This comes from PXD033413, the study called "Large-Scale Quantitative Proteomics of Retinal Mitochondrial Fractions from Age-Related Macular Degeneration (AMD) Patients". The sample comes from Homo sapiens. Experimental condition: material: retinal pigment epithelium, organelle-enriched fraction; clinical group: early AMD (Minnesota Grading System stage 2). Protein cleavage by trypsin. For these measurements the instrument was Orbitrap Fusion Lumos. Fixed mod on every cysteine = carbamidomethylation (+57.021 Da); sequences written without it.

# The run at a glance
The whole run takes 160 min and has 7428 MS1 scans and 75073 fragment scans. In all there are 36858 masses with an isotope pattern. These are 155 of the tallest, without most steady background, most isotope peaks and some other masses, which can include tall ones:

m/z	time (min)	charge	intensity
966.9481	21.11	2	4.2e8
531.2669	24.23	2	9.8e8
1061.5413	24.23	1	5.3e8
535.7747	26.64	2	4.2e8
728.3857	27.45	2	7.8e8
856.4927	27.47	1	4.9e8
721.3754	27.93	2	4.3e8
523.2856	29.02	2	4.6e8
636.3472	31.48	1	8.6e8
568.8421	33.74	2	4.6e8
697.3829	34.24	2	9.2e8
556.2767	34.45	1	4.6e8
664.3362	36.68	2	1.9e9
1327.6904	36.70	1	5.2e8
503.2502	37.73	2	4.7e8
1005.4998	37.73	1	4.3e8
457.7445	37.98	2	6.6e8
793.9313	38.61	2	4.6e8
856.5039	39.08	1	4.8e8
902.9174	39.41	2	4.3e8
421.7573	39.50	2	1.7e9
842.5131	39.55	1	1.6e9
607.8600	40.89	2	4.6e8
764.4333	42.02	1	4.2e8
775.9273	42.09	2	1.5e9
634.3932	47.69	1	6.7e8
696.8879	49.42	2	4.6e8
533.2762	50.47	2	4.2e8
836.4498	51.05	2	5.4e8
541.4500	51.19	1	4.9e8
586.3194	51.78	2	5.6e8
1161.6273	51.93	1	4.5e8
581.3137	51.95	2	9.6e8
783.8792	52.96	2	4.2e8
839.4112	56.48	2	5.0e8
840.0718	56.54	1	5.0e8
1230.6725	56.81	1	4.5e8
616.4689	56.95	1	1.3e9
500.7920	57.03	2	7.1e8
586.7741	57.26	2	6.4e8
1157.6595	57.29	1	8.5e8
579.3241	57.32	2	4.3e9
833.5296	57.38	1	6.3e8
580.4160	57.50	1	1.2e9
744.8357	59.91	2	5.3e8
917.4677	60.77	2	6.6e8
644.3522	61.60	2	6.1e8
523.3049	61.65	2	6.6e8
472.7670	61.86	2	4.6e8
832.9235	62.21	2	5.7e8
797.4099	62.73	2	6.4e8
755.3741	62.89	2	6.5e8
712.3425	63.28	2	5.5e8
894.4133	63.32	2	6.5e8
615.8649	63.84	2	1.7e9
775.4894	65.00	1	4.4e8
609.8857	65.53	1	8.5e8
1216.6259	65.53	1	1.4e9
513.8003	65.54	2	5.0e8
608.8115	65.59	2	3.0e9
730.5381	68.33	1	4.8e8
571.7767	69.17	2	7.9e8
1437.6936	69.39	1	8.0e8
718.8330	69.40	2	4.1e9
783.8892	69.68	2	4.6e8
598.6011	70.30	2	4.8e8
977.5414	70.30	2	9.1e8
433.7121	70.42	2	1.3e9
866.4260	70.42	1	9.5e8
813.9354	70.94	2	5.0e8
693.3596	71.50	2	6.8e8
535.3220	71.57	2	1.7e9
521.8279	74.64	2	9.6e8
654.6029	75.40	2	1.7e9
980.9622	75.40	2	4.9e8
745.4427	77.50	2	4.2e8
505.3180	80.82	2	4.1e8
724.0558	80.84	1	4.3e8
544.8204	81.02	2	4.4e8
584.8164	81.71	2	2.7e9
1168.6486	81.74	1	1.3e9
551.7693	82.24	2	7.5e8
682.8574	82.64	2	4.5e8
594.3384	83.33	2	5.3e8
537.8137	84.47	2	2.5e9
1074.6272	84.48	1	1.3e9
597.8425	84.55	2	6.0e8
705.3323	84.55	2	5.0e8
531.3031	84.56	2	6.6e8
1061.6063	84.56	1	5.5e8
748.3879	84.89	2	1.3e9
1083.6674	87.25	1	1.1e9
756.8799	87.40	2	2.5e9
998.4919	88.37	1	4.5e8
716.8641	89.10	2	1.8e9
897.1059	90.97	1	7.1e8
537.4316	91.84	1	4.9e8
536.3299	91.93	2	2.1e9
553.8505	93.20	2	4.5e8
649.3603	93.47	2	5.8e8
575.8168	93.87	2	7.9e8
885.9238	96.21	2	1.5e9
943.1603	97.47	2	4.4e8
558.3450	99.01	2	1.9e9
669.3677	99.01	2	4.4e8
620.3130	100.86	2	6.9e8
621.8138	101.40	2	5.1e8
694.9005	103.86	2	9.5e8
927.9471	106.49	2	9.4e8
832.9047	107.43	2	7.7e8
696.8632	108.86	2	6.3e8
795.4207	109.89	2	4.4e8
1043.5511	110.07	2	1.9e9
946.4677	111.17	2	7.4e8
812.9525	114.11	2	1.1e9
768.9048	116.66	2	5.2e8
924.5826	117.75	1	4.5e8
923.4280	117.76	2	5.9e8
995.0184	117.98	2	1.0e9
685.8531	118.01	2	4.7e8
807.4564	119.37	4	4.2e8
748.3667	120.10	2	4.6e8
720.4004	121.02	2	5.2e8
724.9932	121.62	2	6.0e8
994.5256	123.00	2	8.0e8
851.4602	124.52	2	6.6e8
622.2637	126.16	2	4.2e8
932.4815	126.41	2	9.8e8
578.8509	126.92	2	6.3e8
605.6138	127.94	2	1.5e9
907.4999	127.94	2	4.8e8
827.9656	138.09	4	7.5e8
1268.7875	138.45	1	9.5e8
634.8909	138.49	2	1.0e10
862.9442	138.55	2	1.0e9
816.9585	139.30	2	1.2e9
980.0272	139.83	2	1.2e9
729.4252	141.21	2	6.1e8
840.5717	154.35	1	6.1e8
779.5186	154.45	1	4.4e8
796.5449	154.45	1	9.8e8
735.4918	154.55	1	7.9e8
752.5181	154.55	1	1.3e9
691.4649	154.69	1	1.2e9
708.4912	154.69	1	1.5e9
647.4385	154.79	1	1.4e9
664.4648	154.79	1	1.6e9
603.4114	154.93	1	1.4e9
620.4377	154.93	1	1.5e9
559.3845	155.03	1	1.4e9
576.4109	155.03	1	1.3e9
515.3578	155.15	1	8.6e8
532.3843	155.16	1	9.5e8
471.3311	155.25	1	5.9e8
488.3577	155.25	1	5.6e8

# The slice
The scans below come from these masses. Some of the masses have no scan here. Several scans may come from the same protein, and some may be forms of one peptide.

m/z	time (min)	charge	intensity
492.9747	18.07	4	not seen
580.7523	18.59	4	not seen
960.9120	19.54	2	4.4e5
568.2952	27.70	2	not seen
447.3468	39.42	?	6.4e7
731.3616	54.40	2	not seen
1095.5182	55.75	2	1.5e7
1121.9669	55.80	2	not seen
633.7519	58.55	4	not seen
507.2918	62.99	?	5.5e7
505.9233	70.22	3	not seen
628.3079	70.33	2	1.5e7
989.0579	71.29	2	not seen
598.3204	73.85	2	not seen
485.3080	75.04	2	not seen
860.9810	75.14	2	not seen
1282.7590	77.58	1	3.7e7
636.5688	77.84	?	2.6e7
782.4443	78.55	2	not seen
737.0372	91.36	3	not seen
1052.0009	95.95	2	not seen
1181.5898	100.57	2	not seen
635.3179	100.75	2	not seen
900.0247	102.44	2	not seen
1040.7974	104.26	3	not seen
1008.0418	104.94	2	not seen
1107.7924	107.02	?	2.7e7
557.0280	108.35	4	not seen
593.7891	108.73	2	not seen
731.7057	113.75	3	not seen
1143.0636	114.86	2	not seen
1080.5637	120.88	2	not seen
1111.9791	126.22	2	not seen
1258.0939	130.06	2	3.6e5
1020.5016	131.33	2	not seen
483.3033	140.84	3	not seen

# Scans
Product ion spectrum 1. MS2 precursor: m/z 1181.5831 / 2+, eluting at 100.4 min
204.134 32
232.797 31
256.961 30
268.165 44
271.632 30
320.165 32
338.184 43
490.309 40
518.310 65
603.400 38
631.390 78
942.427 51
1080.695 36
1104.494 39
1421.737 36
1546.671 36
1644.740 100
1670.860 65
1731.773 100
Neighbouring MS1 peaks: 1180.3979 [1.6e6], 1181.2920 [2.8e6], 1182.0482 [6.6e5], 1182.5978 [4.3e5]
Possible identities: unassigned

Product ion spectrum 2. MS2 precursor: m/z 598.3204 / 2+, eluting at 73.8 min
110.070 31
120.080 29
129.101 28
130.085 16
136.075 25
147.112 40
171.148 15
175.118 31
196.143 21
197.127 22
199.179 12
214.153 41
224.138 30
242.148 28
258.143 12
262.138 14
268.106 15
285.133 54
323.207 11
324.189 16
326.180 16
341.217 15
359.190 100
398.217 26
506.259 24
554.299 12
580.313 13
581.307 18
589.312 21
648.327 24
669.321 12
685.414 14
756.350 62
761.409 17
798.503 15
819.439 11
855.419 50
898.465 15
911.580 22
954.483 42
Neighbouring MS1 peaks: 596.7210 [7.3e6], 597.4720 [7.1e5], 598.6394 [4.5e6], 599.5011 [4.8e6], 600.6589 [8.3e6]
Possible identities:
  QLVVSYFPDK (0.99)
Source protein: Transmembrane protein 41A (TMEM41A, Q96HV5)
Peak labels:
110.070 31 ?
120.080 29 immonium F
129.101 28 y1-H2O
130.085 16 y1-NH3
136.075 25 immonium Y
147.112 40 y1
171.148 15 ?
175.118 31 ?
196.143 21 ?
197.127 22 ?
199.179 12 ?
214.153 41 a2
224.138 30 b2-H2O
242.148 28 b2
258.143 12 ?
262.138 14 y2
268.106 15 ?
285.133 54 ?
323.207 11 b3-H2O
324.189 16 b3-NH3
326.180 16 ?
341.217 15 b3
359.190 100 y3
398.217 26 ?
506.259 24 y4
554.299 12 ?
580.313 13 ?
581.307 18 ?
589.312 21 precursor-H2O 2+
648.327 24 ?
669.321 12 y5
685.414 14 ?
756.350 62 y6
761.409 17 ?
798.503 15 ?
819.439 11 b7-H2O
855.419 50 y7
898.465 15 ?
911.580 22 ?
954.483 42 y8

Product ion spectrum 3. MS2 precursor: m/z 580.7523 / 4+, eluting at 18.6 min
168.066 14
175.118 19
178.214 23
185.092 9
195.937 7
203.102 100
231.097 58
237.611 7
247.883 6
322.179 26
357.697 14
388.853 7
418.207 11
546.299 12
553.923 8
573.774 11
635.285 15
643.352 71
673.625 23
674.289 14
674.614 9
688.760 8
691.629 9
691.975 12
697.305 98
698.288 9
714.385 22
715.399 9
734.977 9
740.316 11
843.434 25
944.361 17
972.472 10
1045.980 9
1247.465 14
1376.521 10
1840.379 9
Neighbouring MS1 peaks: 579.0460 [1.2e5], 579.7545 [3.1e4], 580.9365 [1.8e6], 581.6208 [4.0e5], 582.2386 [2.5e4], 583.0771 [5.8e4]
Possible identities:
  TEADEDRGQGDSSEEAPKQDR (0.99)
Source protein: Sushi domain-containing protein 5 (SUSD5, O60279)
Peak labels:
168.066 14 ?
175.118 19 y1
178.214 23 ?
185.092 9 ?
195.937 7 ?
203.102 100 a2
231.097 58 b2
237.611 7 ?
247.883 6 ?
322.179 26 y5 2+
357.697 14 y6 2+
388.853 7 ?
418.207 11 y3
546.299 12 y4
553.923 8 y15 3+
573.774 11 y10 2+
635.285 15 y17 3+
643.352 71 y5
673.625 23 y18 3+
674.289 14 ?
674.614 9 ?
688.760 8 ?
691.629 9 ?
691.975 12 ?
697.305 98 y19 3+
698.288 9 ?
714.385 22 y6
715.399 9 ?
734.977 9 ?
740.316 11 y20 3+
843.434 25 y7
944.361 17 ?
972.472 10 y8
1045.980 9 ?
1247.465 14 ?
1376.521 10 ?
1840.379 9 ?

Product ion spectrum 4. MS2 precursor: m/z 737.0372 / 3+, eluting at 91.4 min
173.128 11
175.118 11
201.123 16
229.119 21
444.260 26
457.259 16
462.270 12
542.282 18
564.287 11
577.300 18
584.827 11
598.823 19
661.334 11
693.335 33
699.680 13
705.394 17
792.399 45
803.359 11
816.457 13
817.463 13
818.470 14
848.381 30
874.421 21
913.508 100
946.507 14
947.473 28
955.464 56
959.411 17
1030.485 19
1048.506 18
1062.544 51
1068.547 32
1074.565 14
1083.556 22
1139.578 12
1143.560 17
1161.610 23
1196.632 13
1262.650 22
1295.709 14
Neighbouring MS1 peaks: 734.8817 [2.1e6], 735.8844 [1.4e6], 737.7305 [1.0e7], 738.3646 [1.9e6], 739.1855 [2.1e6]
Possible identities:
  IDGDKDGFVTVDELKDW[Oxidation]IK (0.70)
  none of these (0.30)
Source protein: Calumenin (CALU, O43852), if the peptide is right
Peak labels:
173.128 11 ?
175.118 11 ?
201.123 16 a2
229.119 21 b2
444.260 26 y3-H2O
457.259 16 ?
462.270 12 y3
542.282 18 ?
564.287 11 ?
577.300 18 y4
584.827 11 ?
598.823 19 ?
661.334 11 ?
693.335 33 ?
699.680 13 ?
705.394 17 y5
792.399 45 ?
803.359 11 ?
816.457 13 ?
817.463 13 ?
818.470 14 y6
848.381 30 b8
874.421 21 b16 2+
913.508 100 ?
946.507 14 ?
947.473 28 ?
955.464 56 ?
959.411 17 ?
1030.485 19 b10-H2O
1048.506 18 b10
1062.544 51 y8
1068.547 32 ?
1074.565 14 ?
1083.556 22 ?
1139.578 12 ?
1143.560 17 ?
1161.610 23 y9
1196.632 13 ?
1262.650 22 y10
1295.709 14 ?

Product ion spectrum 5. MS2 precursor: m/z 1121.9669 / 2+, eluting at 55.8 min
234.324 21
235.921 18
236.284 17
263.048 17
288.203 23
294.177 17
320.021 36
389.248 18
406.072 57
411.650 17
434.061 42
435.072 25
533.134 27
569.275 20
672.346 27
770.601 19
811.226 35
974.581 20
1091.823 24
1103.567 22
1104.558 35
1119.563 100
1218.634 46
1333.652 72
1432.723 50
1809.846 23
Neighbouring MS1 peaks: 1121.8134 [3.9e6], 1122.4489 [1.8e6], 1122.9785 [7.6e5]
Possible identities:
  NEHVDYVDVGGAYVGPTQNR, carrying an iron(III) ion in place of three protons (+52.911 Da) at an undetermined site (0.40)
  none of these (0.60)
Source protein: Amine oxidase [flavin-containing] A (MAOA, P21397), if the peptide is right
Peak labels:
234.324 21 ?
235.921 18 ?
236.284 17 ?
263.048 17 ?
288.203 23 ?
294.177 17 ?
320.021 36 internal E[Cation:Fe]H
389.248 18 ?
406.072 57 a3
411.650 17 ?
434.061 42 b3
435.072 25 ?
533.134 27 b4
569.275 20 ?
672.346 27 y6
770.601 19 ?
811.226 35 b6
974.581 20 ?
1091.823 24 ?
1103.567 22 ?
1104.558 35 ?
1119.563 100 y11
1218.634 46 y12
1333.652 72 y13
1432.723 50 y14
1809.846 23 ?

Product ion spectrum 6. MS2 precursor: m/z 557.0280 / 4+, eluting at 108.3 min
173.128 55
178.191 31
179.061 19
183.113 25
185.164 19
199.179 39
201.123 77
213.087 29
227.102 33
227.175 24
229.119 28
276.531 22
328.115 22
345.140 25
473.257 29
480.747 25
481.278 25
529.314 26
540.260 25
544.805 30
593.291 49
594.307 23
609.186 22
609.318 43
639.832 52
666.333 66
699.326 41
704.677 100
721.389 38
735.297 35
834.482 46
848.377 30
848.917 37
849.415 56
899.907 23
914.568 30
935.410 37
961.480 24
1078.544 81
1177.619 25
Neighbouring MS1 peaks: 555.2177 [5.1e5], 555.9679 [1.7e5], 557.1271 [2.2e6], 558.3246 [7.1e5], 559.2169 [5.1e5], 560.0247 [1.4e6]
Possible identities:
  IDGDKDGFVTVDELKDW[Dioxidation]IK (0.85)
  none of these (0.15)
Source protein: Calumenin (CALU, O43852)
Peak labels:
173.128 55 ?
178.191 31 ?
179.061 19 ?
183.113 25 ?
185.164 19 ?
199.179 39 ?
201.123 77 a2
213.087 29 ?
227.102 33 ?
227.175 24 ?
229.119 28 b2
276.531 22 ?
328.115 22 ?
345.140 25 ?
473.257 29 y7-H2O 2+
480.747 25 ?
481.278 25 ?
529.314 26 ?
540.260 25 ?
544.805 30 ?
593.291 49 y4
594.307 23 ?
609.186 22 ?
609.318 43 ?
639.832 52 y10 2+
666.333 66 y17 3+
699.326 41 ?
704.677 100 y18 3+
721.389 38 y5
735.297 35 ?
834.482 46 y6
848.377 30 b8
848.917 37 y14 2+
849.415 56 y14 2+ 13C
899.907 23 ?
914.568 30 ?
935.410 37 ?
961.480 24 y16-H2O 2+
1078.544 81 y8
1177.619 25 y9

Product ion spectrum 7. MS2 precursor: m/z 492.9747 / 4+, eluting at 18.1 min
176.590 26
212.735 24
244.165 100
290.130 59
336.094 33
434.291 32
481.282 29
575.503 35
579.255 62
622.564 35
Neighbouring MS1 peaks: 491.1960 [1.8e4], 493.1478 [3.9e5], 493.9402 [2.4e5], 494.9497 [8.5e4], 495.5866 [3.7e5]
Possible identities: not identified

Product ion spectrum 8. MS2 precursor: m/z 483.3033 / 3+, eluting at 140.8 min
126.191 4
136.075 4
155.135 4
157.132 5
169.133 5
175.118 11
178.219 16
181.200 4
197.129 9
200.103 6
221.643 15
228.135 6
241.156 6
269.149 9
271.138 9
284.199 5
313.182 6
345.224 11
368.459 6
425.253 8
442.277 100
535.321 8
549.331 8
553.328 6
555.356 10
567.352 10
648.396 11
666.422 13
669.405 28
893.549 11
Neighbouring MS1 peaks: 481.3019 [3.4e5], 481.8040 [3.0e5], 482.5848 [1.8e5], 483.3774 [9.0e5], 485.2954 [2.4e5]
Possible identities:
  VPVLGSLLNLPGIR (0.99)
Source protein: Vesicle transport protein GOT1B (GOLT1B, Q9Y3E0)
Peak labels:
126.191 4 ?
136.075 4 ?
155.135 4 ?
157.132 5 ?
169.133 5 a2
175.118 11 y1
178.219 16 ?
181.200 4 ?
197.129 9 b2
200.103 6 ?
221.643 15 y4 2+
228.135 6 internal LN
241.156 6 ?
269.149 9 ?
271.138 9 ?
284.199 5 ?
313.182 6 ?
345.224 11 y3
368.459 6 ?
425.253 8 y4-NH3
442.277 100 y4
535.321 8 b6-H2O
549.331 8 ?
553.328 6 b6
555.356 10 y5
567.352 10 internal PVLGSL
648.396 11 b7-H2O
666.422 13 b7
669.405 28 y6
893.549 11 b9

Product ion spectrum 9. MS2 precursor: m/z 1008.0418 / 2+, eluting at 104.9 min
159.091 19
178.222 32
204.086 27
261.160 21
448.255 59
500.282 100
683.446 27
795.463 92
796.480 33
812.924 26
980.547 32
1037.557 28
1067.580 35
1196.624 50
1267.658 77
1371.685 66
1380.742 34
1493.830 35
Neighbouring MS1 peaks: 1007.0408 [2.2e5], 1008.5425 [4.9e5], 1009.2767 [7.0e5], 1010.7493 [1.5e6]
Possible identities:
  YTASVLIAESGQPVVPLDR (0.90)
Source protein: Centrosomal protein 20 (CEP20, Q96NB1)
Peak labels:
159.091 19 ?
178.222 32 ?
204.086 27 ?
261.160 21 ?
448.255 59 ?
500.282 100 y4
683.446 27 ?
795.463 92 y7
796.480 33 ?
812.924 26 ?
980.547 32 y9
1037.557 28 ?
1067.580 35 y10
1196.624 50 y11
1267.658 77 y12
1371.685 66 ?
1380.742 34 y13
1493.830 35 y14

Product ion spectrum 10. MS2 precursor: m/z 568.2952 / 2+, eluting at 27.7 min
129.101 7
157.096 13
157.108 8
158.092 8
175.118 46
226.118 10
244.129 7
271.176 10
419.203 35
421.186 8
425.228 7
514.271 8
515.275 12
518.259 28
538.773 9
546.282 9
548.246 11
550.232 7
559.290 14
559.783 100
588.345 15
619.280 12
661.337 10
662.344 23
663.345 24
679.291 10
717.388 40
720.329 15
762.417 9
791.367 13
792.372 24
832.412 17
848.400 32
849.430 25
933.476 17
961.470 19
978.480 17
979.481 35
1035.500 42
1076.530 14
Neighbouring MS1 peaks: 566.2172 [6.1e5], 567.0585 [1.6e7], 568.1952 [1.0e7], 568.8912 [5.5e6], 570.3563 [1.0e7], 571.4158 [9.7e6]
Possible identities:
  RFDEATQLR (0.99)
Source protein: ATP-dependent 6-phosphofructokinase, liver type (PFKL, P17858)
Peak labels:
129.101 7 ?
157.096 13 ?
157.108 8 y1-H2O
158.092 8 y1-NH3
175.118 46 y1
226.118 10 ?
244.129 7 ?
271.176 10 y2-NH3
419.203 35 b3
421.186 8 ?
425.228 7 ?
514.271 8 ?
515.275 12 ?
518.259 28 ?
538.773 9 ?
546.282 9 ?
548.246 11 b4
550.232 7 ?
559.290 14 precursor-H2O 2+
559.783 100 precursor-NH3 2+
588.345 15 y5
619.280 12 b5
661.337 10 ?
662.344 23 ?
663.345 24 ?
679.291 10 ?
717.388 40 y6
720.329 15 b6
762.417 9 ?
791.367 13 ?
792.372 24 ?
832.412 17 y7
848.400 32 ?
849.430 25 ?
933.476 17 a8
961.470 19 b8
978.480 17 ?
979.481 35 y8
1035.500 42 ?
1076.530 14 ?

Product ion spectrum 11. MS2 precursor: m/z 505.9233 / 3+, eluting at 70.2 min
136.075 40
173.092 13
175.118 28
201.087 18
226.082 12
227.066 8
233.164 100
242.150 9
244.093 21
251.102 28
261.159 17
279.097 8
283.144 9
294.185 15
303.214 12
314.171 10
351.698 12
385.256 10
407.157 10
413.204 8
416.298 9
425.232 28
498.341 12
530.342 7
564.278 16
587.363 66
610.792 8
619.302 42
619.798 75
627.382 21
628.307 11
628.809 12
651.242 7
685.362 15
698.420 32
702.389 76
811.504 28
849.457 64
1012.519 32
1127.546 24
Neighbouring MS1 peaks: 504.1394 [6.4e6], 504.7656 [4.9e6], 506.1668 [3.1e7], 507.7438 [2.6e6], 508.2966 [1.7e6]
Possible identities:
  FLQDYFDGNLKR (0.99)
Source protein: Protein disulfide-isomerase A3 (PDIA3, P30101)
Peak labels:
136.075 40 immonium Y
173.092 13 ?
175.118 28 y1
201.087 18 ?
226.082 12 ?
227.066 8 ?
233.164 100 a2
242.150 9 internal LQ
244.093 21 internal QD
251.102 28 internal DY-CO
261.159 17 b2
279.097 8 internal DY
283.144 9 ?
294.185 15 y5 2+
303.214 12 y2
314.171 10 ?
351.698 12 y6 2+
385.256 10 ?
407.157 10 internal QDY
413.204 8 ?
416.298 9 y3
425.232 28 y7 2+
498.341 12 ?
530.342 7 y4
564.278 16 y9 2+
587.363 66 y5
610.792 8 ?
619.302 42 y10-H2O 2+
619.798 75 y10-NH3 2+
627.382 21 ?
628.307 11 y10 2+
628.809 12 y10 2+ 13C
651.242 7 ?
685.362 15 y6-NH3
698.420 32 ?
702.389 76 y6
811.504 28 ?
849.457 64 y7
1012.519 32 y8
1127.546 24 y9
Likely interfering peptide: AELAELPLR (2+, m/z 506.29): b2 201.087, b3 314.171, y3 385.256, y4 498.341, y5 627.382, y6 698.420, y7 811.504

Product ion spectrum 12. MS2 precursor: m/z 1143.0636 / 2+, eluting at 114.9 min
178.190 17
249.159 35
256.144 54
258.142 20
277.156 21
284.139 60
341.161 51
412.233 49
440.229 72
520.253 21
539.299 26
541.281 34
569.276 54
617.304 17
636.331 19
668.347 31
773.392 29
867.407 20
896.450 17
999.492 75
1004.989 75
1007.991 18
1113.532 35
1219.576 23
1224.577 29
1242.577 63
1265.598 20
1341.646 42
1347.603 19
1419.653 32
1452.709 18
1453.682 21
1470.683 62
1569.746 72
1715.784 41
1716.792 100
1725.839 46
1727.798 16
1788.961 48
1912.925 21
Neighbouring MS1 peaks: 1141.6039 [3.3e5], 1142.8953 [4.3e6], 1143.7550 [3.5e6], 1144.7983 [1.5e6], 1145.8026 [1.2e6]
Possible identities:
  LYPWGVVEVENPEHNDFLK (0.99)
Source protein: Septin-2 (SEPTIN2, Q15019)
Peak labels:
178.190 17 ?
249.159 35 a2
256.144 54 internal PW-CO
258.142 20 ?
277.156 21 b2
284.139 60 internal PW
341.161 51 internal PWG
412.233 49 ?
440.229 72 internal PWGV
520.253 21 ?
539.299 26 internal PWGVV
541.281 34 ?
569.276 54 ?
617.304 17 b5
636.331 19 y5
668.347 31 ?
773.392 29 y6
867.407 20 ?
896.450 17 ?
999.492 75 y8
1004.989 75 y17 2+
1007.991 18 ?
1113.532 35 y9
1219.576 23 ?
1224.577 29 y10-H2O
1242.577 63 y10
1265.598 20 ?
1341.646 42 y11
1347.603 19 ?
1419.653 32 ?
1452.709 18 ?
1453.682 21 y12-NH3
1470.683 62 y12
1569.746 72 y13
1715.784 41 ?
1716.792 100 ?
1725.839 46 y15
1727.798 16 ?
1788.961 48 ?
1912.925 21 ?

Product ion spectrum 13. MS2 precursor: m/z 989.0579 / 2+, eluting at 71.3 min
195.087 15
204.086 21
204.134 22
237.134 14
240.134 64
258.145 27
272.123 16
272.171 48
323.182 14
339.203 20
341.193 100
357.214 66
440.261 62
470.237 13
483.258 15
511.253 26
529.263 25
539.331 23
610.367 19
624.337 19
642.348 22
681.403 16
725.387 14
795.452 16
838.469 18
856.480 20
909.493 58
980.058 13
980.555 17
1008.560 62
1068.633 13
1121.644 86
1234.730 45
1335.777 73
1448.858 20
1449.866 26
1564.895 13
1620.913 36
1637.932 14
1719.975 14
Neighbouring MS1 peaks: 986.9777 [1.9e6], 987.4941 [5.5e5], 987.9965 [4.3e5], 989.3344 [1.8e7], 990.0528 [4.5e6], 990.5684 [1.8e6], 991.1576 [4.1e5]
Possible identities:
  EKVGDITILVNNAAVVHGK (0.99)
Source protein: Short-chain dehydrogenase/reductase 3 (DHRS3, O75911)
Peak labels:
195.087 15 internal HG
204.086 21 ?
204.134 22 y2
237.134 14 internal VH
240.134 64 b2-H2O
258.145 27 b2
272.123 16 internal VGD
272.171 48 ?
323.182 14 y3-H2O
339.203 20 b3-H2O
341.193 100 y3
357.214 66 b3
440.261 62 y4
470.237 13 ?
483.258 15 ?
511.253 26 b5-H2O
529.263 25 b5
539.331 23 y5
610.367 19 y6
624.337 19 b6-H2O
642.348 22 b6
681.403 16 y7
725.387 14 b7-H2O
795.452 16 y8
838.469 18 b8-H2O
856.480 20 b8
909.493 58 y9
980.058 13 precursor-H2O 2+
980.555 17 precursor-NH3 2+
1008.560 62 y10
1068.633 13 b10
1121.644 86 y11
1234.730 45 y12
1335.777 73 y13
1448.858 20 y14
1449.866 26 y14 13C
1564.895 13 ?
1620.913 36 y16
1637.932 14 ?
1719.975 14 y17

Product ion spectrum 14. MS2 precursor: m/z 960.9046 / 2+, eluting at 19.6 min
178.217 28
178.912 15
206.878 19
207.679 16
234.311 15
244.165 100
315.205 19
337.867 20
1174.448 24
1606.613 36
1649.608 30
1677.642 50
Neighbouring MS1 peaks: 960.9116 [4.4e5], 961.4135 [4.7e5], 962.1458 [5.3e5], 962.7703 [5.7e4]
Possible identities:
  TEADEDRGQGDSSEEAPK (0.60)
  none of these (0.40)
Source protein: Sushi domain-containing protein 5 (SUSD5, O60279), if the peptide is right
Peak labels:
178.217 28 ?
178.912 15 ?
206.878 19 ?
207.679 16 ?
234.311 15 ?
244.165 100 y2
315.205 19 y3
337.867 20 ?
1174.448 24 b11
1606.613 36 b15
1649.608 30 ?
1677.642 50 b16

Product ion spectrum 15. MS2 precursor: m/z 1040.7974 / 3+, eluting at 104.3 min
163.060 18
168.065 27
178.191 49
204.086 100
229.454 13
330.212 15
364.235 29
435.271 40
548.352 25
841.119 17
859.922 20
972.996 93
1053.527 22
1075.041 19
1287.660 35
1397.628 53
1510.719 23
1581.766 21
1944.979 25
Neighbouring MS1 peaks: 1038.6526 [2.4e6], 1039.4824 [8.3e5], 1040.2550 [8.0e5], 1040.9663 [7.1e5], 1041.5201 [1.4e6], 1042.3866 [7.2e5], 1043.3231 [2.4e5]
Possible identities: unidentified

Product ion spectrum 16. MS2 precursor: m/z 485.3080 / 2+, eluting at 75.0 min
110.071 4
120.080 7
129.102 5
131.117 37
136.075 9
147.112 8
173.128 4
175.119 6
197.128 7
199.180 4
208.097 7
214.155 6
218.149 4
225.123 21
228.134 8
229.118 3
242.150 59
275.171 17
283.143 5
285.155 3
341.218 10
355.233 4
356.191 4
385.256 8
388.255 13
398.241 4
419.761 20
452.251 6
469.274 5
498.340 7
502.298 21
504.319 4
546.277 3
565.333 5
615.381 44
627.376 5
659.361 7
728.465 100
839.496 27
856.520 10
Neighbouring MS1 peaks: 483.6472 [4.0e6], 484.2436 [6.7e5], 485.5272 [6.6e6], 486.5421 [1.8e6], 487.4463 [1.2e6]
Possible identities:
  LQILNLGAK (0.99)
Source protein: AP-3 complex subunit beta-1 (AP3B1, O00203)
Peak labels:
110.071 4 ?
120.080 7 ?
129.102 5 y1-H2O
131.117 37 ?
136.075 9 ?
147.112 8 y1
173.128 4 ?
175.119 6 ?
197.128 7 ?
199.180 4 ?
208.097 7 ?
214.155 6 a2
218.149 4 y2
225.123 21 b2-NH3
228.134 8 internal LN
229.118 3 ?
242.150 59 b2
275.171 17 y3
283.143 5 ?
285.155 3 internal NLG
341.218 10 internal ILN
355.233 4 b3
356.191 4 internal NLGA
385.256 8 ?
388.255 13 y4
398.241 4 internal LNLG
419.761 20 ?
452.251 6 ?
469.274 5 internal QILN
498.340 7 ?
502.298 21 y5
504.319 4 ?
546.277 3 ?
565.333 5 b5-NH3
615.381 44 y6
627.376 5 ?
659.361 7 ?
728.465 100 y7
839.496 27 y8-NH3
856.520 10 y8

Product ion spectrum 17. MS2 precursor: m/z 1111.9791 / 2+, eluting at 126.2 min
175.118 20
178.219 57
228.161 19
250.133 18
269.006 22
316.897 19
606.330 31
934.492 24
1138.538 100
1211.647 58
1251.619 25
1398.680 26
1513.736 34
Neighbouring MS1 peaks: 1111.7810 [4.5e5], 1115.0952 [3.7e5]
Possible identities:
  GFSCEEDFIYENVESELR (0.90)
Source protein: Anoctamin-8 (ANO8, Q9HCE9)
Peak labels:
175.118 20 y1
178.219 57 ?
228.161 19 ?
250.133 18 ?
269.006 22 ?
316.897 19 ?
606.330 31 ?
934.492 24 ?
1138.538 100 y9
1211.647 58 ?
1251.619 25 y10
1398.680 26 y11
1513.736 34 y12

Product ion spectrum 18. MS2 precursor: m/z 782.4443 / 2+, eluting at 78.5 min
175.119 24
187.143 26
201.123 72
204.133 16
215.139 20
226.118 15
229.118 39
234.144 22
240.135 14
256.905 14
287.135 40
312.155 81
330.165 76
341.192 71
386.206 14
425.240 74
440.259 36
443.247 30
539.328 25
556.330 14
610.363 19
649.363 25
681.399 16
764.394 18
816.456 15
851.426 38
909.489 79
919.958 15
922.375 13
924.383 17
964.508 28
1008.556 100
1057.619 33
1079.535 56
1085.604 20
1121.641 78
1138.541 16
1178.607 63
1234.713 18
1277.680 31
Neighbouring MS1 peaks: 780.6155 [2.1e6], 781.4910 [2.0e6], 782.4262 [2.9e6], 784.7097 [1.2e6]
Compared with scan 13, the neutral mass is about 413.23 Da lighter. Recurring here: that scan's y4, y5, y6, y7, y9, y10, y11 and y12. Shifted by that mass: scan 13's b6 to 229.118 (b2 here), b8 to 443.247 (b4 here).
Possible identities:
  DITILVNNAAVVHGK (0.99)
Source protein: Short-chain dehydrogenase/reductase 3 (DHRS3, O75911)
Peak labels:
175.119 24 ?
187.143 26 internal IT-CO
201.123 72 a2
204.133 16 y2
215.139 20 internal IT
226.118 15 ?
229.118 39 b2
234.144 22 ?
240.135 14 ?
256.905 14 ?
287.135 40 ?
312.155 81 b3-H2O
330.165 76 b3
341.192 71 y3
386.206 14 ?
425.240 74 b4-H2O
440.259 36 y4
443.247 30 b4
539.328 25 y5
556.330 14 b5
610.363 19 y6
649.363 25 ?
681.399 16 y7
764.394 18 ?
816.456 15 ?
851.426 38 ?
909.489 79 y9
919.958 15 ?
922.375 13 ?
924.383 17 ?
964.508 28 ?
1008.556 100 y10
1057.619 33 ?
1079.535 56 ?
1085.604 20 ?
1121.641 78 y11
1138.541 16 ?
1178.607 63 ?
1234.713 18 y12
1277.680 31 ?

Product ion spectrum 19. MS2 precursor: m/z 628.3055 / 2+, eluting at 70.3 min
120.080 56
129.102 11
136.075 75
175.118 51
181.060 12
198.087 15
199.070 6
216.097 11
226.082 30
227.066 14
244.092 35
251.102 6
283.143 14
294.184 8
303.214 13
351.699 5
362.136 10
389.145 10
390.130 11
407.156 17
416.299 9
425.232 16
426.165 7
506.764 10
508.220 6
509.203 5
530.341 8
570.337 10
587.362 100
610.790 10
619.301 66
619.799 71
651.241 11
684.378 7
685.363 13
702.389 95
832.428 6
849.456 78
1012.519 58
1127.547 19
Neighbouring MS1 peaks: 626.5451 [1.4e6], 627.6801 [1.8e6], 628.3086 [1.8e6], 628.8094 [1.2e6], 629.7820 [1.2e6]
Against scan 11, the neutral mass is about 260.15 Da lighter. Shared peaks include that scan's y5, y5 2+, y6, y6 2+, y7, y7 2+, y8 and y9.
Possible identities:
  QDYFDGNLKR (0.99)
Source protein: Protein disulfide-isomerase A3 (PDIA3, P30101)
Peak labels:
120.080 56 immonium F
129.102 11 ?
136.075 75 immonium Y
175.118 51 y1
181.060 12 ?
198.087 15 ?
199.070 6 ?
216.097 11 a2
226.082 30 b2-H2O
227.066 14 b2-NH3
244.092 35 b2
251.102 6 ?
283.143 14 ?
294.184 8 y5 2+
303.214 13 y2
351.699 5 y6 2+
362.136 10 ?
389.145 10 b3-H2O
390.130 11 b3-NH3
407.156 17 b3
416.299 9 y3
425.232 16 y7 2+
426.165 7 internal DYF
506.764 10 y8 2+
508.220 6 ?
509.203 5 ?
530.341 8 y4
570.337 10 y5-NH3
587.362 100 y5
610.790 10 ?
619.301 66 precursor-H2O 2+
619.799 71 precursor-NH3 2+
651.241 11 b5-H2O
684.378 7 y6-H2O
685.363 13 y6-NH3
702.389 95 y6
832.428 6 y7-NH3
849.456 78 y7
1012.519 58 y8
1127.547 19 y9

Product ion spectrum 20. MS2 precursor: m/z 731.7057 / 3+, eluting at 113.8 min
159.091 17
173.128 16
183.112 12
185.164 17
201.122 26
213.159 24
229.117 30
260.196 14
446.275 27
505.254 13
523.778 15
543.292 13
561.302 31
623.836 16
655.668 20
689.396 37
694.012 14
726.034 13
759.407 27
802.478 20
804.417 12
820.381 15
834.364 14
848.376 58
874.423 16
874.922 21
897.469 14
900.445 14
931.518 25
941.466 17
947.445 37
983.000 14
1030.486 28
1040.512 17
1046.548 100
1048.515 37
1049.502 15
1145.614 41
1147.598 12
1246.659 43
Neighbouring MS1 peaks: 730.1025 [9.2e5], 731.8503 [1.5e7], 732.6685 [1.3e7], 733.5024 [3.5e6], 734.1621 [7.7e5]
Relative to scan 6, this peptide measures about 31.99 Da lighter. Recurring here: that scan's b2 and b8. Shifted by that mass: that scan's y4 to 561.302, y5 to 689.396, y6 to 802.478, y8 to 1046.548, y9 to 1145.614.
Possible identities:
  IDGDKDGFVTVDELKDWIK (0.99)
Source protein: Calumenin (CALU, O43852)
Peak labels:
159.091 17 immonium W
173.128 16 ?
183.112 12 ?
185.164 17 ?
201.122 26 a2
213.159 24 ?
229.117 30 b2
260.196 14 y2
446.275 27 y3
505.254 13 ?
523.778 15 y8 2+
543.292 13 y4-H2O
561.302 31 y4
623.836 16 y10 2+
655.668 20 y17 3+
689.396 37 y5
694.012 14 y18 3+
726.034 13 precursor-NH3 3+
759.407 27 ?
802.478 20 y6
804.417 12 ?
820.381 15 a8
834.364 14 ?
848.376 58 b8
874.423 16 b16 2+
874.922 21 b16 2+ 13C
897.469 14 ?
900.445 14 ?
931.518 25 y7
941.466 17 ?
947.445 37 b9
983.000 14 y17 2+
1030.486 28 b10-H2O
1040.512 17 y18 2+
1046.548 100 y8
1048.515 37 ?
1049.502 15 ?
1145.614 41 y9
1147.598 12 ?
1246.659 43 y10

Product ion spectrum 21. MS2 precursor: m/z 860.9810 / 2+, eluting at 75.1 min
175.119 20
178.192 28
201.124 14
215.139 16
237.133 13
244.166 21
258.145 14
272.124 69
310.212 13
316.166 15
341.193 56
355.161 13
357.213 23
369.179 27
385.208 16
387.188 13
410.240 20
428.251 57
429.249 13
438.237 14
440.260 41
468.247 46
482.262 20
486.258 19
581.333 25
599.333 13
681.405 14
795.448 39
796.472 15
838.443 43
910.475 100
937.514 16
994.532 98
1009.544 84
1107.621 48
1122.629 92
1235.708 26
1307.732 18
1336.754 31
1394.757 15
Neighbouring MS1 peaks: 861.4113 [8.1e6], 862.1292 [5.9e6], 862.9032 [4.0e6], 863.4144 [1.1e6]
Compared with scan 18, the neutral mass is about 157.07 Da heavier. Recurring here: that scan's y3, y4 and y7.
Possible identities:
  VGDITILVN[Deamidated]NAAVVHGK (0.95)
Source protein: Short-chain dehydrogenase/reductase 3 (DHRS3, O75911)
Peak labels:
175.119 20 ?
178.192 28 ?
201.124 14 ?
215.139 16 internal IT
237.133 13 internal VH
244.166 21 ?
258.145 14 ?
272.124 69 b3
310.212 13 ?
316.166 15 ?
341.193 56 y3
355.161 13 ?
357.213 23 a4
369.179 27 ?
385.208 16 b4
387.188 13 internal GDIT
410.240 20 ?
428.251 57 ?
429.249 13 ?
438.237 14 ?
440.260 41 y4
468.247 46 b5-H2O
482.262 20 ?
486.258 19 b5
581.333 25 b6-H2O
599.333 13 ?
681.405 14 y7
795.448 39 y8
796.472 15 ?
838.443 43 ?
910.475 100 y9
937.514 16 ?
994.532 98 ?
1009.544 84 y10
1107.621 48 ?
1122.629 92 y11
1235.708 26 y12
1307.732 18 ?
1336.754 31 y13
1394.757 15 ?

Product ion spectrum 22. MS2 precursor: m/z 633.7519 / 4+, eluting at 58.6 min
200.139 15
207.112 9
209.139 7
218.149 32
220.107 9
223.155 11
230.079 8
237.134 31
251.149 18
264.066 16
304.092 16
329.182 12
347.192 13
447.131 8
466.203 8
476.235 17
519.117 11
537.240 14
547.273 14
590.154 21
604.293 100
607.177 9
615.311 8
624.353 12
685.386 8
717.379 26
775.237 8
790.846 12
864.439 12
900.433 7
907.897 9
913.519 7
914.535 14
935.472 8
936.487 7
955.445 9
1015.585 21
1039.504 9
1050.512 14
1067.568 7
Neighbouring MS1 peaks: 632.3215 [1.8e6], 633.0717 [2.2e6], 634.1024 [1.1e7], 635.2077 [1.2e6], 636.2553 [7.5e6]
Possible identities:
  VHNDAQSFDYDHDAFLGAEEAK with an iron(III) ion in place of three protons (+52.911 Da) (unlocalised) (0.90)
Source protein: Calumenin (CALU, O43852)
Peak labels:
200.139 15 y2-H2O
207.112 9 ?
209.139 7 a2
218.149 32 y2
220.107 9 ?
223.155 11 ?
230.079 8 ?
237.134 31 b2
251.149 18 ?
264.066 16 ?
304.092 16 ?
329.182 12 y3-H2O
347.192 13 y3
447.131 8 ?
466.203 8 ?
476.235 17 y4
519.117 11 b4
537.240 14 ?
547.273 14 y5
590.154 21 b5
604.293 100 y6
607.177 9 ?
615.311 8 ?
624.353 12 ?
685.386 8 ?
717.379 26 y7
775.237 8 ?
790.846 12 y14 2+
864.439 12 y8
900.433 7 ?
907.897 9 y16 2+
913.519 7 ?
914.535 14 ?
935.472 8 y9
936.487 7 ?
955.445 9 ?
1015.585 21 ?
1039.504 9 ?
1050.512 14 y10
1067.568 7 ?

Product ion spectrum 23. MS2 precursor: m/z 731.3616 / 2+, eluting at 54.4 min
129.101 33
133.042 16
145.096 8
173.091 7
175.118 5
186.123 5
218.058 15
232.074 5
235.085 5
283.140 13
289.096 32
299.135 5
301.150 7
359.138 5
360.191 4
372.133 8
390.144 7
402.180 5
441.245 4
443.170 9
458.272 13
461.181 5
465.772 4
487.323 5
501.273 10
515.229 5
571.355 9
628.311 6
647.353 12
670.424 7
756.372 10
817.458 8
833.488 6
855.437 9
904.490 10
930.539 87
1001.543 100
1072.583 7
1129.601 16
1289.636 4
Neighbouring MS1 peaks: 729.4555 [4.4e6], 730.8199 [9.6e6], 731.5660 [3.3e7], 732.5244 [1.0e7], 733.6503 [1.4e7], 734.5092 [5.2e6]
Possible identities:
  TACGAPSGICLQVK (0.99)
Source protein: Integrin alpha-6 (ITGA6, P23229)
Peak labels:
129.101 33 y1-H2O
133.042 16 immonium C(cam)
145.096 8 a2
173.091 7 b2
175.118 5 ?
186.123 5 ?
218.058 15 internal CG
232.074 5 internal AC
235.085 5 ?
283.140 13 ?
289.096 32 internal ACG
299.135 5 ?
301.150 7 ?
359.138 5 ?
360.191 4 ?
372.133 8 b4-H2O
390.144 7 b4
402.180 5 internal CLQ
441.245 4 ?
443.170 9 b5-H2O
458.272 13 ?
461.181 5 b5
465.772 4 ?
487.323 5 y4
501.273 10 y9 2+
515.229 5 internal PSGIC
571.355 9 ?
628.311 6 internal PSGICL
647.353 12 y5
670.424 7 ?
756.372 10 ?
817.458 8 y7
833.488 6 ?
855.437 9 ?
904.490 10 y8
930.539 87 ?
1001.543 100 y9
1072.583 7 y10
1129.601 16 y11
1289.636 4 y12

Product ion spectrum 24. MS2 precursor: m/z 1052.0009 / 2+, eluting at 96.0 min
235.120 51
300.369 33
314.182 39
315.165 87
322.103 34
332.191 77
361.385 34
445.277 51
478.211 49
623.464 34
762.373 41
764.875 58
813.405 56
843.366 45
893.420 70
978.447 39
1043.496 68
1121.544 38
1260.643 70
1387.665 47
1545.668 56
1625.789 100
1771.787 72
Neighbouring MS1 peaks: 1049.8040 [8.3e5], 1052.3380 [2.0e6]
Possible identities:
  FGICPHMTEDNKDLIQGK (0.90)
Source protein: Protein disulfide-isomerase A3 (PDIA3, P30101)
Peak labels:
235.120 51 internal PH
300.369 33 ?
314.182 39 y3-H2O
315.165 87 y3-NH3
322.103 34 ?
332.191 77 y3
361.385 34 ?
445.277 51 y4
478.211 49 b4
623.464 34 ?
762.373 41 ?
764.875 58 y13 2+
813.405 56 y14 2+
843.366 45 b7
893.420 70 y15 2+
978.447 39 ?
1043.496 68 precursor-NH3 2+
1121.544 38 ?
1260.643 70 y11
1387.665 47 ?
1545.668 56 b13
1625.789 100 y14
1771.787 72 b15

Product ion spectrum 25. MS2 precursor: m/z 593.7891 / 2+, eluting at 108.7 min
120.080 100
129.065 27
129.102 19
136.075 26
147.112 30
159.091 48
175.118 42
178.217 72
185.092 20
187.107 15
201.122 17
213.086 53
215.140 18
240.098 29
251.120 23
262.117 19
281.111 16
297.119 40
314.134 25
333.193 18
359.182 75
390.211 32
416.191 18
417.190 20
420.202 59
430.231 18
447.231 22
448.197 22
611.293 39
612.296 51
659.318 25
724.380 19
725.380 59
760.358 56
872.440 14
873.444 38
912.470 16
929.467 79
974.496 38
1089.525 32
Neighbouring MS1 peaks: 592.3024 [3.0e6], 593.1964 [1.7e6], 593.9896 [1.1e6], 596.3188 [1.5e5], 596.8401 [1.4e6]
Possible identities:
  PDTLTYSAYR (0.99)
Source protein: Integrin alpha-6 (ITGA6, P23229)
Peak labels:
120.080 100 ?
129.065 27 ?
129.102 19 ?
136.075 26 immonium Y
147.112 30 ?
159.091 48 ?
175.118 42 y1
178.217 72 ?
185.092 20 a2
187.107 15 ?
201.122 17 ?
213.086 53 b2
215.140 18 ?
240.098 29 ?
251.120 23 ?
262.117 19 ?
281.111 16 ?
297.119 40 ?
314.134 25 b3
333.193 18 ?
359.182 75 ?
390.211 32 ?
416.191 18 ?
417.190 20 ?
420.202 59 ?
430.231 18 ?
447.231 22 ?
448.197 22 ?
611.293 39 ?
612.296 51 ?
659.318 25 y5
724.380 19 ?
725.380 59 ?
760.358 56 y6
872.440 14 ?
873.444 38 y7
912.470 16 ?
929.467 79 ?
974.496 38 y8
1089.525 32 y9

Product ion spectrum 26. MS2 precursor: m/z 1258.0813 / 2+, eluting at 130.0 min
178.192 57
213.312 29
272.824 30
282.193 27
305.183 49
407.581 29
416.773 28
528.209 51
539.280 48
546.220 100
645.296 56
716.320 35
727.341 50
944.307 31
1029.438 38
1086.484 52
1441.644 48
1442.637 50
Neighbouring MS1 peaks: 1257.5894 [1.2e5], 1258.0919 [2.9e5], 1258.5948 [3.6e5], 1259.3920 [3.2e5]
Possible identities:
  [Gln->pyro-Glu]-QAFTDVATGSLGQGLGAACGMAYTGK (0.90)
Source protein: Transketolase (TKT, P29401)
Peak labels:
178.192 57 ?
213.312 29 ?
272.824 30 ?
282.193 27 ?
305.183 49 y3
407.581 29 ?
416.773 28 ?
528.209 51 b5-H2O
539.280 48 y5
546.220 100 b5
645.296 56 b6
716.320 35 b7
727.341 50 y7
944.307 31 ?
1029.438 38 y10
1086.484 52 y11
1441.644 48 y15
1442.637 50 y15 13C

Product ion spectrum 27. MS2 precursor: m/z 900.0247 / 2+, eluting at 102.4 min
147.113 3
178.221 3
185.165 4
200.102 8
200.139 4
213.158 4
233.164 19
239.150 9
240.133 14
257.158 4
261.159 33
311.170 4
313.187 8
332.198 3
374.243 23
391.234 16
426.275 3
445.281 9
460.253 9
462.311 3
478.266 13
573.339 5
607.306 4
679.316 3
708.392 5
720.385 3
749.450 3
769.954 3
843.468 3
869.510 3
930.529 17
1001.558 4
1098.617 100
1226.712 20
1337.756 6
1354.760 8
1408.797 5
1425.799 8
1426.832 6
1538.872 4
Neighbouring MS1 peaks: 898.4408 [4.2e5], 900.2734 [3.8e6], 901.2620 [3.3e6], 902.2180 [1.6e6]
Possible identities:
  IFLAQKPAPLLESPFK (0.99)
Source protein: AP-3 complex subunit beta-1 (AP3B1, O00203)
Peak labels:
147.113 3 y1
178.221 3 ?
185.165 4 ?
200.102 8 internal AQ
200.139 4 ?
213.158 4 ?
233.164 19 a2
239.150 9 ?
240.133 14 ?
257.158 4 internal QK
261.159 33 b2
311.170 4 ?
313.187 8 internal LAQ
332.198 3 internal FLA
374.243 23 b3
391.234 16 y3
426.275 3 ?
445.281 9 b4
460.253 9 y4-H2O
462.311 3 ?
478.266 13 y4
573.339 5 b5
607.306 4 y5
679.316 3 ?
708.392 5 ?
720.385 3 y6
749.450 3 ?
769.954 3 y14 2+
843.468 3 y15 2+
869.510 3 b8
930.529 17 y8
1001.558 4 y9
1098.617 100 y10
1226.712 20 y11
1337.756 6 y12-NH3
1354.760 8 y12
1408.797 5 b13
1425.799 8 y13
1426.832 6 ?
1538.872 4 y14

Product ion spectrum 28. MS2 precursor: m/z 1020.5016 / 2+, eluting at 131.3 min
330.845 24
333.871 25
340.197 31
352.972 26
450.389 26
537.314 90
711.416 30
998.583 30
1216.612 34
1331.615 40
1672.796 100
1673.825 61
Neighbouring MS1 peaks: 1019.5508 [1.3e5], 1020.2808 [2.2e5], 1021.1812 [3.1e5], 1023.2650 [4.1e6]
Possible identities:
  PAAGAPLMDFGNDFVPPAPR (0.60)
  none of these (0.40)
Source protein: Reticulon-4 (RTN4, Q9NQC3), if the peptide is right
Peak labels:
330.845 24 ?
333.871 25 ?
340.197 31 ?
352.972 26 ?
450.389 26 ?
537.314 90 y5
711.416 30 ?
998.583 30 ?
1216.612 34 y11
1331.615 40 y12
1672.796 100 y15
1673.825 61 ?

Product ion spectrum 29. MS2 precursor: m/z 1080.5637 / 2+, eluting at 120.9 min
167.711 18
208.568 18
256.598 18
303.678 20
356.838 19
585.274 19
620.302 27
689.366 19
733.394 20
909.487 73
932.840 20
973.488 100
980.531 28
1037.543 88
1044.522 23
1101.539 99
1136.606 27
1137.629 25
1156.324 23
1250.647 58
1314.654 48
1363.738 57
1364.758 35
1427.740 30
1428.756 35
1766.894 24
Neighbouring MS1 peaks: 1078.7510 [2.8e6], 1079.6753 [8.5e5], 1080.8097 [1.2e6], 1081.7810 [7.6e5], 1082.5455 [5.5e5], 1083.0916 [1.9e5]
Possible identities:
  SNFSLAILNVGAPAAGM[Oxidation]NAAVR (0.90)
Source protein: ATP-dependent 6-phosphofructokinase, liver type (PFKL, P17858)
Peak labels:
167.711 18 ?
208.568 18 ?
256.598 18 ?
303.678 20 ?
356.838 19 ?
585.274 19 ?
620.302 27 b6
689.366 19 ?
733.394 20 ?
909.487 73 y10-CH4SO
932.840 20 ?
973.488 100 y10
980.531 28 ?
1037.543 88 y12-CH4SO
1044.522 23 y11
1101.539 99 y12
1136.606 27 y13-CH4SO
1137.629 25 ?
1156.324 23 ?
1250.647 58 ?
1314.654 48 y14
1363.738 57 y15-CH4SO
1364.758 35 ?
1427.740 30 y15
1428.756 35 ?
1766.894 24 ?

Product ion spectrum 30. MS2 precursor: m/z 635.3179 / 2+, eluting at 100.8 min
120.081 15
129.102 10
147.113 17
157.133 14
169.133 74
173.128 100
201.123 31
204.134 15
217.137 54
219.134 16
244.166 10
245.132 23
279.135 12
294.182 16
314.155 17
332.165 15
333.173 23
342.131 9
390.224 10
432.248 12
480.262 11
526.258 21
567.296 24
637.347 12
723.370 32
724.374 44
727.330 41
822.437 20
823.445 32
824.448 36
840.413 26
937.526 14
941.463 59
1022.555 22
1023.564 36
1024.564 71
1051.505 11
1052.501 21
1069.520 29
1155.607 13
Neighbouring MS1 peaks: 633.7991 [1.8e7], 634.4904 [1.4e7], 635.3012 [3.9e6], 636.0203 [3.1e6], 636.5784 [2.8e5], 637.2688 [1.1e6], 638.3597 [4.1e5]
Possible identities:
  SLQTICSWFK (0.99)
Source protein: Ufm1-specific protease 2 (UFSP2, Q9NUQ7)
Peak labels:
120.081 15 immonium F
129.102 10 y1-H2O
147.113 17 y1
157.133 14 ?
169.133 74 ?
173.128 100 a2
201.123 31 b2
204.134 15 ?
217.137 54 ?
219.134 16 ?
244.166 10 ?
245.132 23 ?
279.135 12 ?
294.182 16 y2
314.155 17 ?
332.165 15 ?
333.173 23 ?
342.131 9 ?
390.224 10 ?
432.248 12 ?
480.262 11 y3
526.258 21 y8-H2O 2+
567.296 24 y4
637.347 12 ?
723.370 32 ?
724.374 44 ?
727.330 41 y5
822.437 20 ?
823.445 32 ?
824.448 36 ?
840.413 26 y6
937.526 14 ?
941.463 59 y7
1022.555 22 ?
1023.564 36 ?
1024.564 71 ?
1051.505 11 y8-H2O
1052.501 21 y8-NH3
1069.520 29 y8
1155.607 13 ?
Likely interfering peptide: LMSLVSGFVEGK (2+, m/z 633.84): y2 204.134, b2 245.132, b3 332.165, y4 432.248, y7 723.370, y8 822.437, y10 1022.555

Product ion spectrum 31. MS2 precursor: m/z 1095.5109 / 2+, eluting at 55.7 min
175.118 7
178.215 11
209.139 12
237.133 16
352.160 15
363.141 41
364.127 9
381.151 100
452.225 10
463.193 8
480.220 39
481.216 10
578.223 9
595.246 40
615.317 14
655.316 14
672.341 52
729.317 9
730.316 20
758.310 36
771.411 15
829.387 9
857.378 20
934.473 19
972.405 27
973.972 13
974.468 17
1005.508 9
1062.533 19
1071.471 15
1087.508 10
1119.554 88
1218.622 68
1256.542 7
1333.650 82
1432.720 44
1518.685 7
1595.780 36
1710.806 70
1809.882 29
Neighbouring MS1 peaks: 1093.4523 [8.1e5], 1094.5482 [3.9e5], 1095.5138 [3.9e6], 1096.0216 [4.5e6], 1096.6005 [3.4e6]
Possible identities:
  NEHVDYVDVGGAYVGPTQNR (0.99)
Source protein: Amine oxidase [flavin-containing] A (MAOA, P21397)
Peak labels:
175.118 7 y1
178.215 11 ?
209.139 12 internal HV-CO
237.133 16 internal HV
352.160 15 internal HVD
363.141 41 b3-H2O
364.127 9 b3-NH3
381.151 100 b3
452.225 10 a4
463.193 8 b4-NH3
480.220 39 b4
481.216 10 ?
578.223 9 b5-NH3
595.246 40 b5
615.317 14 y5
655.316 14 y6-NH3
672.341 52 y6
729.317 9 ?
730.316 20 a6
758.310 36 b6
771.411 15 y7
829.387 9 a7
857.378 20 b7
934.473 19 y8
972.405 27 b8
973.972 13 y18 2+
974.468 17 y18 2+ 13C
1005.508 9 y9
1062.533 19 y10
1071.471 15 b9
1087.508 10 ?
1119.554 88 y11
1218.622 68 y12
1256.542 7 b12
1333.650 82 y13
1432.720 44 y14
1518.685 7 b14
1595.780 36 y15
1710.806 70 y16
1809.882 29 y17

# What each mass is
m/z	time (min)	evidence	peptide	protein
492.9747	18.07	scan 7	not assigned	-
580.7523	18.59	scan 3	TEADEDRGQGDSSEEAPKQDR	SUSD5
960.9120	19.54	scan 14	TEADEDRGQGDSSEEAPK (uncertain)	SUSD5, if the peptide is right
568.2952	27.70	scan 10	RFDEATQLR	PFKL
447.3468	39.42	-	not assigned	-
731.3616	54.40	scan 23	TACGAPSGICLQVK	ITGA6
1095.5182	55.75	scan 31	NEHVDYVDVGGAYVGPTQNR	MAOA
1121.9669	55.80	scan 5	NEHVDYVDVGGAYVGPTQNR, carrying an iron(III) ion in place of three protons (+52.911 Da) at an undetermined site (only a guess)	MAOA, if the peptide is right
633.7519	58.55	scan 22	VHNDAQSFDYDHDAFLGAEEAK with an iron(III) ion in place of three protons (+52.911 Da) (unlocalised)	CALU
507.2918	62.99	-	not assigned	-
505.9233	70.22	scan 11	FLQDYFDGNLKR	PDIA3
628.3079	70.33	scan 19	QDYFDGNLKR	PDIA3
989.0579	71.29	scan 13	EKVGDITILVNNAAVVHGK	DHRS3
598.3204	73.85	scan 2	QLVVSYFPDK	TMEM41A
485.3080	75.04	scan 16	LQILNLGAK	AP3B1
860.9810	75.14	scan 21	VGDITILVN[Deamidated]NAAVVHGK	DHRS3
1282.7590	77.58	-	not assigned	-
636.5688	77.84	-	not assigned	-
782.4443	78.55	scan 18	DITILVNNAAVVHGK	DHRS3
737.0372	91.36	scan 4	IDGDKDGFVTVDELKDW[Oxidation]IK (uncertain)	CALU, if the peptide is right
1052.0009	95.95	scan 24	FGICPHMTEDNKDLIQGK	PDIA3
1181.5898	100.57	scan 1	not assigned	-
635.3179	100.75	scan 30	SLQTICSWFK	UFSP2
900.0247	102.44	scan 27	IFLAQKPAPLLESPFK	AP3B1
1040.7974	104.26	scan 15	not assigned	-
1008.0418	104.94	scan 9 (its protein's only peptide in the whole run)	YTASVLIAESGQPVVPLDR	CEP20 (rests on one peptide)
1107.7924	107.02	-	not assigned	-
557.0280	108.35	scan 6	IDGDKDGFVTVDELKDW[Dioxidation]IK	CALU
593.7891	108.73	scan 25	PDTLTYSAYR	ITGA6
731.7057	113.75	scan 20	IDGDKDGFVTVDELKDWIK	CALU
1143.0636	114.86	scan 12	LYPWGVVEVENPEHNDFLK	SEPTIN2
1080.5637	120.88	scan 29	SNFSLAILNVGAPAAGM[Oxidation]NAAVR	PFKL
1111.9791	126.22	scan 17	GFSCEEDFIYENVESELR	ANO8
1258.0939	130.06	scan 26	[Gln->pyro-Glu]-QAFTDVATGSLGQGLGAACGMAYTGK	TKT
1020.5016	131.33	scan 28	PAAGAPLMDFGNDFVPPAPR (uncertain)	RTN4, if the peptide is right
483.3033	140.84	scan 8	VPVLGSLLNLPGIR	GOLT1B

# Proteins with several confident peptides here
- Scans 6, 20 and 22: 2 peptides of Calumenin (CALU, O43852). These scans cover residues 38-59 and 80-98 of its 315 residues. Scan 4 may belong here too.
- Scans 10 and 29: 2 peptides of ATP-dependent 6-phosphofructokinase, liver type (PFKL, P17858). These scans cover residues 366-374 and 398-419 of its 780 residues.
- Scans 11, 19 and 24: 3 peptides of Protein disulfide-isomerase A3 (PDIA3, P30101). These scans cover residues 241-258 and 352-363 of its 505 residues.
- Scans 13, 18 and 21: 3 peptides of Short-chain dehydrogenase/reductase 3 (DHRS3, O75911). These scans cover residues 112-130 of its 302 residues.
- Scans 16 and 27: 2 peptides of AP-3 complex subunit beta-1 (AP3B1, O00203). These scans cover residues 534-542 and 597-612 of its 1094 residues.
- Scans 23 and 25: 2 peptides of Integrin alpha-6 (ITGA6, P23229). These scans cover residues 526-539 and 744-753 of its 1130 residues.